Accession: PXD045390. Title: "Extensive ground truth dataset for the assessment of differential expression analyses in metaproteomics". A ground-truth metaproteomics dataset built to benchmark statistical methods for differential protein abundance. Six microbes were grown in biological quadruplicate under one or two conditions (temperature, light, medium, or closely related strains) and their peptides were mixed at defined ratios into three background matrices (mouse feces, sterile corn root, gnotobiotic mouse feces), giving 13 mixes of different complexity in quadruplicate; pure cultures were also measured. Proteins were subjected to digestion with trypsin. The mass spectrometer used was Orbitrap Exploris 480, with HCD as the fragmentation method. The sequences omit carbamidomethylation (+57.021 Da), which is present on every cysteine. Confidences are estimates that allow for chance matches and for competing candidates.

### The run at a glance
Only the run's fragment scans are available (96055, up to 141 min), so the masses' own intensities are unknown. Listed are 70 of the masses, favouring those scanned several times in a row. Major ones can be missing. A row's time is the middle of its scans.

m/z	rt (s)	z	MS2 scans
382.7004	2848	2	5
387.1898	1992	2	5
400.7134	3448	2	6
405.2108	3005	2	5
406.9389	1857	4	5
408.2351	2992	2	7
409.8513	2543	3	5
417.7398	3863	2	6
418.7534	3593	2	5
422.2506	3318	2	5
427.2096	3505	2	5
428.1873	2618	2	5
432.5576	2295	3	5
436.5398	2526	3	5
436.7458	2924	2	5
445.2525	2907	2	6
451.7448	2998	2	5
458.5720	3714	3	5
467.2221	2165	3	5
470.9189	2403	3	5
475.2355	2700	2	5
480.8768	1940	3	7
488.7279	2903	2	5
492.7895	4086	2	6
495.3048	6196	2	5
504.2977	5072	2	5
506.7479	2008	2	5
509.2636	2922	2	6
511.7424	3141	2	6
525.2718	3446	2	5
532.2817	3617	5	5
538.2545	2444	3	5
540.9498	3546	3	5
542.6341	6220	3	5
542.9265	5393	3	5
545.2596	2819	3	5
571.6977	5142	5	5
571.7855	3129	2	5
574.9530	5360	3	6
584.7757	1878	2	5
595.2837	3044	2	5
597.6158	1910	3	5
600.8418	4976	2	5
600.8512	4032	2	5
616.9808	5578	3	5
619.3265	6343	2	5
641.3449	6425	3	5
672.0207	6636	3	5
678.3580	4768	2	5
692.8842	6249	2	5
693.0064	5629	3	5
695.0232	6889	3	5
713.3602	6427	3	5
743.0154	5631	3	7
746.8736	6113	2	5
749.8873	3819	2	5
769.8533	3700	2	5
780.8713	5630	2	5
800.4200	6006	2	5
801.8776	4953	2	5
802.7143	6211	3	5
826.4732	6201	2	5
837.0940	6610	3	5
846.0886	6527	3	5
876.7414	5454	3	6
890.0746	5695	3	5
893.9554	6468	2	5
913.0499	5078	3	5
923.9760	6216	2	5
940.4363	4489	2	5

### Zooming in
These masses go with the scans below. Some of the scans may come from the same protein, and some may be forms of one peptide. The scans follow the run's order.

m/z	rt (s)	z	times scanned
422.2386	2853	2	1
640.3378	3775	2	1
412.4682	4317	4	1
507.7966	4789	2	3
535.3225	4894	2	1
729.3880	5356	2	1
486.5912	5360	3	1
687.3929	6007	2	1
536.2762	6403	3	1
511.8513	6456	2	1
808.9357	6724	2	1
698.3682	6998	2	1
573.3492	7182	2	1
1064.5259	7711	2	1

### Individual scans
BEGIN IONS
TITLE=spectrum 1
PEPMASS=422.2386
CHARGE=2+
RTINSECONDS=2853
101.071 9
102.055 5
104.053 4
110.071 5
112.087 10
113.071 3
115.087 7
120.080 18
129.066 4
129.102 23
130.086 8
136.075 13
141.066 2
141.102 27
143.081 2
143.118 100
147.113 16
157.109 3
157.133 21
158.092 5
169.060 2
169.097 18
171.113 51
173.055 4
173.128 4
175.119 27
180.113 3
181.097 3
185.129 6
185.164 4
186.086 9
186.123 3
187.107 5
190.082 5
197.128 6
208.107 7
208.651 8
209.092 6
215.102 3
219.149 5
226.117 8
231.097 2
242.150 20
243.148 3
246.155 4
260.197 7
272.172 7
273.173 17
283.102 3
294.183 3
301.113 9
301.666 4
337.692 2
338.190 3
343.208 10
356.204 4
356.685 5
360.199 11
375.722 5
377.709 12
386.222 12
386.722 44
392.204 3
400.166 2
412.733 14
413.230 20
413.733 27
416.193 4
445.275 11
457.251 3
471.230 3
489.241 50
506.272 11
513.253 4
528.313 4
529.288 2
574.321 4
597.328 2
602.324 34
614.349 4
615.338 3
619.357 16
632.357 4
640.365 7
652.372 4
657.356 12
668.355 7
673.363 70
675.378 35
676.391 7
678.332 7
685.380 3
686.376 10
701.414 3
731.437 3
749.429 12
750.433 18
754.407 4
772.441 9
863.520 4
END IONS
Candidates, best first:
  GLAIENAR: fairly confident, 90%
Source protein: Thiamine diphosphokinase (RL4610, Q1MAE5, Rhizobium johnstonii)
Annotated peaks: 143.118 a2 | 673.363 y6 | 171.113 b2 | 489.241 y4 | 602.324 y5 | 175.119 y1 | 413.230 precursor-H2O 2+ | 242.150 b3 | 360.199 y3 | 112.087 imm. R-NH3 | 158.092 y1-NH3 | 102.055 imm. E | 246.155 y2 | 301.666 y5 2+ | 157.109 y1-H2O | 471.230 y4-H2O

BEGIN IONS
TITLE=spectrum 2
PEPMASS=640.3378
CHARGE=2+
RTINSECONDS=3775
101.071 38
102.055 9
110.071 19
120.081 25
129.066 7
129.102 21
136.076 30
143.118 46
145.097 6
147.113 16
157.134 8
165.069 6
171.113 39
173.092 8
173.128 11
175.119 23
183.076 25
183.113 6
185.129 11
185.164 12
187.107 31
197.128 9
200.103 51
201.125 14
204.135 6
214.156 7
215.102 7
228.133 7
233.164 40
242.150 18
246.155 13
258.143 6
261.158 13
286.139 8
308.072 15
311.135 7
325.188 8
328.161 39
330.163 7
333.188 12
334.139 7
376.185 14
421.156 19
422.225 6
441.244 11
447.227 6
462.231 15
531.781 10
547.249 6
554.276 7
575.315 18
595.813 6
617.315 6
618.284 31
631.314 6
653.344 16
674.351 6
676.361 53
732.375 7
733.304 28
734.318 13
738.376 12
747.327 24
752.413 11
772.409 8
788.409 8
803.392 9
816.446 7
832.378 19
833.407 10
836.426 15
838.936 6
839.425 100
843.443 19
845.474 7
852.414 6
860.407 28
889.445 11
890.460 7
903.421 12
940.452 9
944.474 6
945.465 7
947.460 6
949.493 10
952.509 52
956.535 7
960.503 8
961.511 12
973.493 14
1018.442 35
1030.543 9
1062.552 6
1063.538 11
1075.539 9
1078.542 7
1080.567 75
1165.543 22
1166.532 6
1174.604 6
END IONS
Candidates, best first:
  AQQLYTLESAR: confident, 99%
Source protein: Aputative adenylate/guanylate cyclase (cyaB, Q1MBF8, Rhizobium johnstonii)
Annotated peaks: 839.425 y7 | 1080.567 y9 | 676.361 y6 | 952.509 y8 | 200.103 b2 | 328.161 b3 | 101.071 imm. Q | 136.076 imm. Y | 183.076 b2-NH3 | 175.119 y1 | 575.315 y5 | 462.231 y4 | 246.155 y2 | 333.188 y3 | 1063.538 y9-NH3 | 441.244 b4 | 531.781 y9-H2O 2+ | 102.055 imm. E | 311.135 b3-NH3 | 1062.552 y9-H2O | 595.813 y10-H2O 2+
Apparently also in the isolation window: GLATVETAVDAHVVNQHR [z=3] - 171.113 b2 | 242.150 b3 | 554.276 y4 | 653.344 y5 | 752.413 y6 | 1075.539 y9 | 1174.604 y10

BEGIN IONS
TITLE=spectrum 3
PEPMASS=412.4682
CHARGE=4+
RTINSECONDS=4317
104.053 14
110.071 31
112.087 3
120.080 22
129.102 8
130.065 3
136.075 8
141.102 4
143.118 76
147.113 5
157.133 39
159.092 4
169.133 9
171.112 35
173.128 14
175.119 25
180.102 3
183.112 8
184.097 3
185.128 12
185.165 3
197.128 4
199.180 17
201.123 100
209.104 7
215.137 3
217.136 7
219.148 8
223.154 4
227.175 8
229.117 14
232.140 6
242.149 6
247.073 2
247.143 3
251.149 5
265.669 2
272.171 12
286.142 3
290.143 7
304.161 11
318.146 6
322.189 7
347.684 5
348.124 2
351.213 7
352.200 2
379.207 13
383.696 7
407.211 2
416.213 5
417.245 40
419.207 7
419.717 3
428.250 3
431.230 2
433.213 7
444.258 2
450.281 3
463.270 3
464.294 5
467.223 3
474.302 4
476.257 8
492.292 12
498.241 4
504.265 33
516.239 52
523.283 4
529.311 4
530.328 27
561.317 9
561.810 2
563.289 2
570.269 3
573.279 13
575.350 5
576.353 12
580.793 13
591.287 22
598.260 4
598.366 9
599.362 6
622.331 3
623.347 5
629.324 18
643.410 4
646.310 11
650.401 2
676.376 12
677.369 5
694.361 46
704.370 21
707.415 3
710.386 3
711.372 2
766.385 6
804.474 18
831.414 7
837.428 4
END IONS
Candidates, best first:
  GLALMDTLHPVHEGR at M+1: confident, 99%
Source protein: Aputative adenylate/guanylate cyclase (cyaB, Q1MBF8, Rhizobium johnstonii)
Annotated peaks: 143.118 a2 | 694.361 y6 | 171.112 b2 | 110.071 imm. H | 175.119 y1 | 104.053 imm. M | 580.793 y10 2+ | 646.310 y11 2+ | 831.414 y7 | 242.149 b3 | 232.140 y2 | 416.213 y7 2+ | 347.684 y6 2+ | 498.241 y4 | 523.283 y9 2+ | 467.223 int(DTLH) | 112.087 imm. R-NH3 | 407.211 y7-H2O 2+ | 352.200 int(TLH) | 348.124 int(MDT)

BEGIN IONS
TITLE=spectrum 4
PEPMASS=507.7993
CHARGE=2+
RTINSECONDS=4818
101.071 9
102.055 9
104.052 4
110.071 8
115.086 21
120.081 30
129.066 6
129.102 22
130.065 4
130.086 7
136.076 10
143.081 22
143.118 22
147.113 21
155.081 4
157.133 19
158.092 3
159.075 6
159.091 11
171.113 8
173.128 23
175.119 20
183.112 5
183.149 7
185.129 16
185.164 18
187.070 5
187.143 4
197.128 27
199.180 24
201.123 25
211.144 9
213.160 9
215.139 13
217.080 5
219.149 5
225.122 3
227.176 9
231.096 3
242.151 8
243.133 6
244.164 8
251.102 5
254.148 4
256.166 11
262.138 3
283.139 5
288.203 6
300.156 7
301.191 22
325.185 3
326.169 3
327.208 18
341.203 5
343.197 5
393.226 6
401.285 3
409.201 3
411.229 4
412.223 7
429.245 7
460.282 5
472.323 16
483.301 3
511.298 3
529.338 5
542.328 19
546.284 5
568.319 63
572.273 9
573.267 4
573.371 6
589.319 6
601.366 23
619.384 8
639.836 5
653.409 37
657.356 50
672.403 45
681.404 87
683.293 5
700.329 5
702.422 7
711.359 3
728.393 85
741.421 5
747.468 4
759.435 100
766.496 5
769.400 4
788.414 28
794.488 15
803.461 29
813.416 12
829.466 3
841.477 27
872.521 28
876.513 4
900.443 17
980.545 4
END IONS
Candidates, best first:
  AALSAEALLR: confident, 99%
Source protein: Aputative adenylate/guanylate cyclase (cyaB, Q1MBF8, Rhizobium johnstonii)
Annotated peaks: 759.435 y7 | 672.403 y6 | 872.521 y8 | 601.366 y5 | 143.081 b2 | 115.086 a2 | 175.119 y1 | 472.323 y4 | 256.166 b3 | 102.055 imm. E | 288.203 y2 | 741.421 y7-H2O | 343.197 b4 | 158.092 y1-NH3 | 325.185 b4-H2O | 401.285 y3
Apparently also in the isolation window: SGRPIGILADLQGPK [z=3] - 147.113 y1 | 244.164 y2 | 429.245 y4 | 511.298 b5 | 542.328 y5 | 568.319 b6 | 657.356 y6 | 681.404 b7 | 728.393 y7 | 794.488 b8 | 841.477 y8 | 980.545 b10

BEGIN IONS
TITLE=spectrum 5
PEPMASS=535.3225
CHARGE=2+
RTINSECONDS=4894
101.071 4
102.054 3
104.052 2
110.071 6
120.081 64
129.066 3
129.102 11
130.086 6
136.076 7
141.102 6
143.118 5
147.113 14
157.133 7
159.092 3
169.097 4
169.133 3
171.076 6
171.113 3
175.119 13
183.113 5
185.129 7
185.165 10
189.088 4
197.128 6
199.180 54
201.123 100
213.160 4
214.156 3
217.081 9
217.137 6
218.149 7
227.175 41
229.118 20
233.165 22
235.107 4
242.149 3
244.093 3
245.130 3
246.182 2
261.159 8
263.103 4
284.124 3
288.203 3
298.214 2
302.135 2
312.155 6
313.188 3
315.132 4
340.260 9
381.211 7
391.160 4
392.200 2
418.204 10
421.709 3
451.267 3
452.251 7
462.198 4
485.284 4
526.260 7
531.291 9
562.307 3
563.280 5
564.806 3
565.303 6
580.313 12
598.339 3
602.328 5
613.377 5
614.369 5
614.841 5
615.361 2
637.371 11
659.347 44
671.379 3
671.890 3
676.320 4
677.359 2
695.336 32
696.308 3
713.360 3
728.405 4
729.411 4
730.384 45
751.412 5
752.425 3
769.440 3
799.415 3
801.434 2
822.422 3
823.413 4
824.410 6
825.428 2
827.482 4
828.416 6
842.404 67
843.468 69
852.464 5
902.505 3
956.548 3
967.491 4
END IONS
Candidates, best first:
  LILAGALGGER: confident, 99%
Source protein: Thiamine diphosphokinase (RL4610, Q1MAE5, Rhizobium johnstonii)
Annotated peaks: 843.468 y9 | 199.180 a2 | 730.384 y8 | 659.347 y7 | 227.175 b2 | 175.119 y1 | 418.204 y4 | 340.260 b3 | 531.291 y5 | 602.328 y6 | 242.149 int(LAG) | 713.360 y8-NH3 | 956.548 y10 | 313.188 int(LAGA) | 244.093 int(GGE) | 102.054 imm. E | 298.214 int(ILA)
Apparently also in the isolation window: TDTNPFFVK [z=2] - 147.113 y1 | 217.081 b2 | 246.182 y2 | 637.371 y5 | 751.412 y6 | 852.464 y7 | 967.491 y8

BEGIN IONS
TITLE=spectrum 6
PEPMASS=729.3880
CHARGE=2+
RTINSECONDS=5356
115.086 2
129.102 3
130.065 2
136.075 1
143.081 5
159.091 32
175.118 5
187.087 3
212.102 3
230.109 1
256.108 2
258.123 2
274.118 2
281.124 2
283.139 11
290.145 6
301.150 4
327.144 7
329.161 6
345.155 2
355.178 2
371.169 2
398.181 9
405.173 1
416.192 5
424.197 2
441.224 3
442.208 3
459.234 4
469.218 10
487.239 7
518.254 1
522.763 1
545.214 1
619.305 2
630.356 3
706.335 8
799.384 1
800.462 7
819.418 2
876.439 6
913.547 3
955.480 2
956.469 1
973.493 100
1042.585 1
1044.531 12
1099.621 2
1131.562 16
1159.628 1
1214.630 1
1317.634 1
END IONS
Candidates, best first:
  AATDGEIAVAEAIAR: fairly confident, 90%
Source protein: Thiamine diphosphokinase (RL4610, Q1MAE5, Rhizobium johnstonii)
Annotated peaks: 800.462 y8 | 175.118 y1 | 143.081 b2 | 913.547 y9 | 630.356 y6 | 115.086 a2 | 1099.621 y11 | 545.214 b6 | 1042.585 y10 | 1214.630 y12
Apparently also in the isolation window: AAWSAPGISTLDDR [z=2] - 290.145 y2 | 329.161 b3 | 405.173 y3 | 416.192 b4 | 518.254 y4 | 619.305 y5 | 706.335 y6 | 819.418 y7 | 876.439 y8 | 973.493 y9 | 1044.531 y10 | 1131.562 y11 | 1317.634 y12

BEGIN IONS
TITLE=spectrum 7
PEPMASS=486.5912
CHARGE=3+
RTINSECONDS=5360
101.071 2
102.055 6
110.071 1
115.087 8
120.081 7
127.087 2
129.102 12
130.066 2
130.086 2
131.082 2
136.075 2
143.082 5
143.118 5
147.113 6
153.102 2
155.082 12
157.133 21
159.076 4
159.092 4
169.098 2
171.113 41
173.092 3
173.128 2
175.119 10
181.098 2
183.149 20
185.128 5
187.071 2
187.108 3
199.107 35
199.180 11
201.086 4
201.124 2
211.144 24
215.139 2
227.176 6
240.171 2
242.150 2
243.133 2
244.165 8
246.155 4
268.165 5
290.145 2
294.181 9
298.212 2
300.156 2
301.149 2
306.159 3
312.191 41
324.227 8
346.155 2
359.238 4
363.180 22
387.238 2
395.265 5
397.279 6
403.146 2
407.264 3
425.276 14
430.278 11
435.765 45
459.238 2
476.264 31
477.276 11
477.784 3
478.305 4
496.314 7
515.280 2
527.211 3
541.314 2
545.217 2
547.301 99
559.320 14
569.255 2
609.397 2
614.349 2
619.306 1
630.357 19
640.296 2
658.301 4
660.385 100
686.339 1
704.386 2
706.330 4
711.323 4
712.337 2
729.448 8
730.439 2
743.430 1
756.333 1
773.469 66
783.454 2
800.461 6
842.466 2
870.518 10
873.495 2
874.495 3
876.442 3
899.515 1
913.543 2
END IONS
Same neutral mass as scan 6, at another charge and at about the same time. The peaks in common include scan 6's b2, b6, y1, y6, y8 and y9.
Candidates, best first:
  AATDGEIAVAEAIAR: fairly confident, 90%
Source protein: Thiamine diphosphokinase (RL4610, Q1MAE5, Rhizobium johnstonii)
Annotated peaks: 630.357 y6 | 559.320 y5 | 430.278 y4 | 175.119 y1 | 115.087 a2 | 800.461 y8 | 102.055 imm. E | 143.082 b2 | 359.238 y3 | 246.155 y2 | 711.323 b8-H2O | 658.301 b7 | 527.211 b6-H2O | 545.217 b6 | 640.296 b7-H2O | 913.543 y9 | 541.314 y5-H2O
Apparently also in the isolation window: TPLLALGMR [z=2] - 199.107 b2 | 306.159 y2 | 312.191 b3 | 363.180 y3 | 425.276 b4 | 476.264 y4 | 496.314 b5 | 547.301 y5 | 609.397 b6 | 660.385 y6 | 773.469 y7 | 870.518 y8

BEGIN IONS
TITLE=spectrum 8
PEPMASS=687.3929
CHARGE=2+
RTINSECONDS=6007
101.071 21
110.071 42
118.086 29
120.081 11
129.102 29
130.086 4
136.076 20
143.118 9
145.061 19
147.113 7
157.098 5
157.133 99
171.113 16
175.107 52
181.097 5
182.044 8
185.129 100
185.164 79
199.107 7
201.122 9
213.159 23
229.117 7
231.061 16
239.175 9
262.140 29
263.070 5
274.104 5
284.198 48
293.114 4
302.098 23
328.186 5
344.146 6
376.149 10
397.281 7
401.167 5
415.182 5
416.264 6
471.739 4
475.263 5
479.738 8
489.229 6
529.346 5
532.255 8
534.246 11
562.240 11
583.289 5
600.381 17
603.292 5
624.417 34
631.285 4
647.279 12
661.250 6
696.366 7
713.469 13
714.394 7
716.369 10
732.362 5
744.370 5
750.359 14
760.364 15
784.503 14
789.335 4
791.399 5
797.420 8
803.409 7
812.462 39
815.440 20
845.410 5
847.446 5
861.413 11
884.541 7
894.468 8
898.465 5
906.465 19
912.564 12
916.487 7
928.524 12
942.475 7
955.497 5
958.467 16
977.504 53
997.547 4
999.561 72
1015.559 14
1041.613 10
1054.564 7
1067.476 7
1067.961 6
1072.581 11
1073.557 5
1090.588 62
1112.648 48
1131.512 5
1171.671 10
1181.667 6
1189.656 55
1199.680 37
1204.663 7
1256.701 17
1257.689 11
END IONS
Candidates, best first:
  AIVLARPYDLSGV: confident, 99%
Source protein: Thiamine diphosphokinase (RL4610, Q1MAE5, Rhizobium johnstonii)
Annotated peaks: 185.129 b2 | 157.133 a2 | 999.561 b9 | 1090.588 y10 | 1189.656 y11 | 977.504 y9 | 175.107 y2 | 284.198 b3 | 1112.648 b10 | 1199.680 b11 | 624.417 b6 | 262.140 y3 | 118.086 y1 | 136.076 imm. Y | 906.465 y8 | 145.061 int(SG) | 1256.701 b12 | 1072.581 y10-H2O | 376.149 int(PYD) | 201.122 int(LS) | 397.281 b4 | 229.117 int(DL) | 884.541 b8 | 1181.667 b11-H2O | 732.362 y7-H2O | 157.098 y2-H2O | 1073.557 y10-NH3
Apparently also in the isolation window: VLDDAVGIDHGFMTTIHSYTGDQPTLDTM[Oxidation]HK [z=5] - 147.113 y1 | 213.159 b2 | 328.186 b3 | 532.255 y4 | 647.279 y5 | 760.364 y6 | 861.413 y7 | 958.467 y8

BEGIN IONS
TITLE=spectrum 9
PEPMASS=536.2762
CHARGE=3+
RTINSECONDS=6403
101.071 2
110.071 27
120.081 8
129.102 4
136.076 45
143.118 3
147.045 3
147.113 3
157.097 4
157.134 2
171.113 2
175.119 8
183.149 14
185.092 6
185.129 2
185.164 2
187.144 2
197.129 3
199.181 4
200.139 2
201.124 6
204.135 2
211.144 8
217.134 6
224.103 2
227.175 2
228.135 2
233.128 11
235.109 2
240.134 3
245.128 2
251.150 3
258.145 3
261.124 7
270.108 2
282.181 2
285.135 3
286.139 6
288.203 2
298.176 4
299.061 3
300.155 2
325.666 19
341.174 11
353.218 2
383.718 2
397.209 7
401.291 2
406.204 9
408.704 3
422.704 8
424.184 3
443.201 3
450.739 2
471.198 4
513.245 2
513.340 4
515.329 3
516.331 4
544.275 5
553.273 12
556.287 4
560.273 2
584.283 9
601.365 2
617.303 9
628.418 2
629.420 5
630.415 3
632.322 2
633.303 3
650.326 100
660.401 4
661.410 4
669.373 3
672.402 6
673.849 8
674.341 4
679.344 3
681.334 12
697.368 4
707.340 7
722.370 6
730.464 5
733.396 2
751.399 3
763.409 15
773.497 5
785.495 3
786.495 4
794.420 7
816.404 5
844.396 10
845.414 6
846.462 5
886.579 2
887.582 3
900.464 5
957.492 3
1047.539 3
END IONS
Candidates, best first:
  YPLADFHLPFGSSR: fairly confident, 90%
Source protein: Thiamine diphosphokinase (RL4610, Q1MAE5, Rhizobium johnstonii)
Annotated peaks: 650.326 y6 | 136.076 imm. Y | 110.071 imm. H | 325.666 y6 2+ | 763.409 y7 | 183.149 int(PL-CO) | 681.334 int(PLADFH) | 553.273 y5 | 233.128 a2 | 844.396 b7 | 406.204 y4 | 617.303 y11 2+ | 211.144 int(PL) | 422.704 b7 2+ | 175.119 y1 | 673.849 y12 2+ | 120.081 imm. F | 261.124 b2 | 707.340 b6 | 397.209 int(PLAD) | 722.370 y13 2+ | 816.404 a7 | 900.464 y8 | 544.275 int(PLADF) | 471.198 int(ADFH) | 679.344 a6 | 285.135 int(FH) | 957.492 b8 | 251.150 int(HL) | 633.303 y6-NH3 | 1047.539 y9 | 300.155 int(LAD) | 632.322 y6-H2O | 560.273 b5 | 513.245 int(DFHL) | 450.739 y8 2+ | 282.181 int(PLA) | 245.128 y2-NH3 | 157.134 int(LA-CO) | 185.129 int(LA)
Apparently also in the isolation window: SPILFPIVGK [z=2] - 147.113 y1 | 185.092 b2 | 204.135 y2 | 298.176 b3 | 513.340 y5 | 773.497 y7 | 886.579 y8

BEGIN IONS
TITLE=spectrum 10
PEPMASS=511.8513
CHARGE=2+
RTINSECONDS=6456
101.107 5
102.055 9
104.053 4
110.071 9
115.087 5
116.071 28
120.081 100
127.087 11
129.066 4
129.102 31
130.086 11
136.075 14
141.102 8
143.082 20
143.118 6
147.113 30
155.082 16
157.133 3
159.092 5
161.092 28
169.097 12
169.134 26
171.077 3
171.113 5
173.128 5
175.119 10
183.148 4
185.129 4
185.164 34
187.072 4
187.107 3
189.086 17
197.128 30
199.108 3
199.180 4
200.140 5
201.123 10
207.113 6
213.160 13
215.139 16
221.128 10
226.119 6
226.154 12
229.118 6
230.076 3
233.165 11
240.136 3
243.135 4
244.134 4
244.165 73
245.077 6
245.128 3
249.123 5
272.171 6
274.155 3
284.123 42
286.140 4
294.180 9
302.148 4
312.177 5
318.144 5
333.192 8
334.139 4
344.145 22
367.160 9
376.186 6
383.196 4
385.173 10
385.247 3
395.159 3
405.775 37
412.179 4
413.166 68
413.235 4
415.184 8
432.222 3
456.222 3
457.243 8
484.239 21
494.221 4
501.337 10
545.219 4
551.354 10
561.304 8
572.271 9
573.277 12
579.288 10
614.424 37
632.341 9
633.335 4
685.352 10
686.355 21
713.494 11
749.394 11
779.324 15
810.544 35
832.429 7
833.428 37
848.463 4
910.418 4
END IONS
Candidates, best first:
  LVPVLGLAIK: fairly confident, 85%
  none of these: doubtful, 15%
Source protein: Aputative adenylate/guanylate cyclase (cyaB, Q1MBF8, Rhizobium johnstonii)
Annotated peaks: 405.775 y8 2+ | 614.424 y6 | 810.544 y8 | 185.164 a2 | 129.102 y1-H2O | 147.113 y1 | 213.160 b2 | 130.086 y1-NH3 | 713.494 y7 | 501.337 y5 | 101.107 imm. K
Apparently also in the isolation window: STFLDYFK [z=2] - 189.086 b2 | 294.180 y2 | 457.243 y3 | 572.271 y4 | 685.352 y5 | 832.429 y6

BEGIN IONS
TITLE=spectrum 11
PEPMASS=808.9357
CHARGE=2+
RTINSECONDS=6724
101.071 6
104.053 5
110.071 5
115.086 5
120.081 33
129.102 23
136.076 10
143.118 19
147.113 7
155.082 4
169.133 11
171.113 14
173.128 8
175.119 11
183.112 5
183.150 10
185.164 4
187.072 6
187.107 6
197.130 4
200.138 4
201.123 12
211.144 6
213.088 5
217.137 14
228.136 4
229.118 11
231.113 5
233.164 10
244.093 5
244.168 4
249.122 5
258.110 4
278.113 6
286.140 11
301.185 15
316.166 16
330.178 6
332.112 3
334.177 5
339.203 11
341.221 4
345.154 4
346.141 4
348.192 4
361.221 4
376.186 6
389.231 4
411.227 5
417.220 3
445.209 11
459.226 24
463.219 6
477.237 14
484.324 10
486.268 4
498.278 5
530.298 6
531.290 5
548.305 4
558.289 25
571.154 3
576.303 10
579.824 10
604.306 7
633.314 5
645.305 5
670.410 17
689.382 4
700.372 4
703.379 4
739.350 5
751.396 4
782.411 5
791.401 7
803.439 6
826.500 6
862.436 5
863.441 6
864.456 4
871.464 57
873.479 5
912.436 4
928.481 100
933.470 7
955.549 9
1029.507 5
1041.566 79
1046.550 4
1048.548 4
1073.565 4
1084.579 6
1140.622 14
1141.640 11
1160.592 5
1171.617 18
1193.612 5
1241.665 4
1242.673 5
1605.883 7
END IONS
Candidates, best first:
  LDFTVIGPAVNEVSR: confident, 99%
Source protein: Aputative adenylate/guanylate cyclase (cyaB, Q1MBF8, Rhizobium johnstonii)
Annotated peaks: 928.481 y9 | 1041.566 y10 | 871.464 y8 | 120.081 imm. F | 558.289 b5-H2O | 459.226 b4-H2O | 143.118 int(IG-CO) | 477.237 b4 | 1140.622 y11 | 171.113 int(IG) | 201.123 a2 | 175.119 y1 | 339.203 int(IGPA) | 229.118 b2 | 576.303 b5 | 604.306 y5 | 463.219 int(DFTV) | 376.186 b3 | 244.093 int(NE) | 249.122 int(FT) | 231.113 int(FT-H2O) | 1242.673 y12 13C | 548.305 a5 | 703.379 y6 | 1241.665 y12 | 155.082 int(GP) | 689.382 b6 | 348.192 a3 | 361.221 y3
Apparently also in the isolation window: VSFISEEGVPLAELK [z=2] - 147.113 y1 | 187.107 b2 | 334.177 b3 | 670.410 y6 | 826.500 y8 | 955.549 y9 | 1171.617 y11

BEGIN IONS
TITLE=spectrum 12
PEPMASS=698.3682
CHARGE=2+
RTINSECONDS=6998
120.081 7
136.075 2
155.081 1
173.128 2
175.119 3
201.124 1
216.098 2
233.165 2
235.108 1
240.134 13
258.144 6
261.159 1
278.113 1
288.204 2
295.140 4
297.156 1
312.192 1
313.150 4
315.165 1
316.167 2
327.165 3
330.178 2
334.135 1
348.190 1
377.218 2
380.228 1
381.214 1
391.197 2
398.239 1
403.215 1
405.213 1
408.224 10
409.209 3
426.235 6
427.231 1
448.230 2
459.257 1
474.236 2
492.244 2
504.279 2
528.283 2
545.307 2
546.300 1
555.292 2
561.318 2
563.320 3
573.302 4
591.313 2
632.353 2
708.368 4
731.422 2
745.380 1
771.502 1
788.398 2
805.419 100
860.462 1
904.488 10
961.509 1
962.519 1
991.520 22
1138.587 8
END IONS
Candidates, best first:
  GSLFSVPGFSELR: confident, 99%
Source protein: Thiamine diphosphokinase (RL4610, Q1MAE5, Rhizobium johnstonii)
Annotated peaks: 805.419 y7 | 991.520 y9 | 240.134 b3-H2O | 904.488 y8 | 1138.587 y10 | 120.081 imm. F | 258.144 b3 | 573.302 b6-H2O | 708.368 y6 | 175.119 y1 | 563.320 a6 | 288.204 y2 | 788.398 y7-NH3 | 377.218 a4 | 233.165 int(LF-CO) | 330.178 int(SLF-H2O) | 474.236 b5-H2O | 504.279 y4 | 173.128 int(SL-CO) | 492.244 b5 | 591.313 b6 | 405.213 b4 | 403.215 y7 2+ | 261.159 int(LF) | 201.124 int(SL) | 235.108 int(FS) | 745.380 b8 | 348.190 int(SLF) | 155.081 int(PG)
Apparently also in the isolation window: NTVAGGPFGDAAATEVALMAAR [z=3] - 216.098 b2 | 315.165 b3 | 448.230 y4 | 561.318 y5 | 632.353 y6 | 731.422 y7 | 860.462 y8 | 961.509 y9

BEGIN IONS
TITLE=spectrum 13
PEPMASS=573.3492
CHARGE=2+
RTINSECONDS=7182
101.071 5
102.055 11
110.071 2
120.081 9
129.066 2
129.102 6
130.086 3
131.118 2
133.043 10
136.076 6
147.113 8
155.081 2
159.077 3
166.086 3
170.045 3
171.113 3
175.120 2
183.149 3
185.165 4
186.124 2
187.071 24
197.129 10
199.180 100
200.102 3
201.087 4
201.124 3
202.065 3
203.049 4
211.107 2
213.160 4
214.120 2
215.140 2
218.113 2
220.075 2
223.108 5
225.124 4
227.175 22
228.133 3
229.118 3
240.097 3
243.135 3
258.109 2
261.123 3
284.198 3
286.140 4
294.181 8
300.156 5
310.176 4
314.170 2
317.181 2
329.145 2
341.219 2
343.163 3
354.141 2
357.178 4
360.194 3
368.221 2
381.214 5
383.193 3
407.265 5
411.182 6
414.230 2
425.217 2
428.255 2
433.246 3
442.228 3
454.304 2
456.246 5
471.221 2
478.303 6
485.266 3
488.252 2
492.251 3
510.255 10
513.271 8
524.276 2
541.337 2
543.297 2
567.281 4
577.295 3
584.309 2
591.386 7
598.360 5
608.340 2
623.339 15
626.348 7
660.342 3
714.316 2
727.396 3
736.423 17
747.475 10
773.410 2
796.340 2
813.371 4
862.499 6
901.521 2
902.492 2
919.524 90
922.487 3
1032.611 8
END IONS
Candidates, best first:
  LIGDGVLAIFK: confident, 99%
Source protein: Aputative adenylate/guanylate cyclase (cyaB, Q1MBF8, Rhizobium johnstonii)
Annotated peaks: 199.180 a2 | 919.524 y9 | 227.175 b2 | 747.475 y7 | 120.081 imm. F | 1032.611 y10 | 147.113 y1 | 294.181 y2 | 591.386 y5 | 862.499 y8 | 478.303 y4 | 129.102 y1-H2O | 407.265 y3 | 456.246 b5 | 381.214 b4-H2O | 185.165 int(VL-CO) | 286.140 int(IGD) | 213.160 int(VL) | 343.163 int(IGDG) | 171.113 int(IG) | 284.198 b3 | 130.086 y1-NH3 | 341.219 int(GVLA) | 901.521 y9-H2O | 329.145 int(GDGV) | 902.492 y9-NH3

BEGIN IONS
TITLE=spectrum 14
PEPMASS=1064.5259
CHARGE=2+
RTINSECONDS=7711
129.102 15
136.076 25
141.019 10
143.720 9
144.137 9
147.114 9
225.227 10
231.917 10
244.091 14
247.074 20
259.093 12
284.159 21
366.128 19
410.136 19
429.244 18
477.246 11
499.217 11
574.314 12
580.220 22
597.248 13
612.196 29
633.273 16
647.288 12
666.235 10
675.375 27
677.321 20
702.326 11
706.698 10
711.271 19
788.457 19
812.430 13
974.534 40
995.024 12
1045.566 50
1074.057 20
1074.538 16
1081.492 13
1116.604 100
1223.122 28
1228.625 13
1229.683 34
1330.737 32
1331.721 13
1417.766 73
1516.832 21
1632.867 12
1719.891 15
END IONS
Candidates, best first:
  MDYSDVSTIAAWITEQGLK: leaning, 65%
  M[Oxidation]DFSDVSTIAAWITEQGLK: doubtful, 25%
More than one sequence is compatible with the scan.
Source protein: Aputative adenylate/guanylate cyclase (cyaB, Q1MBF8, Rhizobium johnstonii), if the peptide is right
Annotated peaks (top candidate): 1116.604 y10 | 1417.766 y13 | 1045.566 y9 | 974.534 y8 | 1229.683 y11 | 1330.737 y12 | 612.196 b5 | 675.375 y6 | 136.076 imm. Y | 1516.832 y14 | 247.074 b2 | 788.457 y7 | 366.128 int(DYS) | 711.271 b6 | 410.136 b3 | 129.102 y1-H2O | 574.314 y5 | 147.114 y1

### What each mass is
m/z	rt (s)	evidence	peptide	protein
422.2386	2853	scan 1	GLAIENAR	Thiamine diphosphokinase (Q1MAE5)
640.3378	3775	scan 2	AQQLYTLESAR	cyaB
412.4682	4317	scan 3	GLALMDTLHPVHEGR at M+1	cyaB
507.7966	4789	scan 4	AALSAEALLR	cyaB
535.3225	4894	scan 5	LILAGALGGER	Thiamine diphosphokinase (Q1MAE5)
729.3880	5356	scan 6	AATDGEIAVAEAIAR	Thiamine diphosphokinase (Q1MAE5)
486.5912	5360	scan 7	AATDGEIAVAEAIAR	Thiamine diphosphokinase (Q1MAE5)
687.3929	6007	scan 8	AIVLARPYDLSGV	Thiamine diphosphokinase (Q1MAE5)
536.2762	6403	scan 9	YPLADFHLPFGSSR	Thiamine diphosphokinase (Q1MAE5)
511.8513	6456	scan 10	LVPVLGLAIK	cyaB
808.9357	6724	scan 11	LDFTVIGPAVNEVSR	cyaB
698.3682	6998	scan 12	GSLFSVPGFSELR	Thiamine diphosphokinase (Q1MAE5)
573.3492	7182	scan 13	LIGDGVLAIFK	cyaB
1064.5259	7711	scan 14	MDYSDVSTIAAWITEQGLK (uncertain)	cyaB, if the peptide is right

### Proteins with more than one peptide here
- Scans 1, 5, 6, 7, 8, 9 and 12: 6 peptides of Thiamine diphosphokinase (RL4610, Q1MAE5, Rhizobium johnstonii). These scans cover residues 79-93, 98-108, 153-187 and 206-218 of its 218 residues.
- Scans 2, 3, 4, 10, 11 and 13: 6 peptides of Aputative adenylate/guanylate cyclase (cyaB, Q1MBF8, Rhizobium johnstonii). These scans cover residues 67-81, 193-202, 288-298, 308-317, 357-371 and 415-425 of its 428 residues. Scan 14 may belong here too.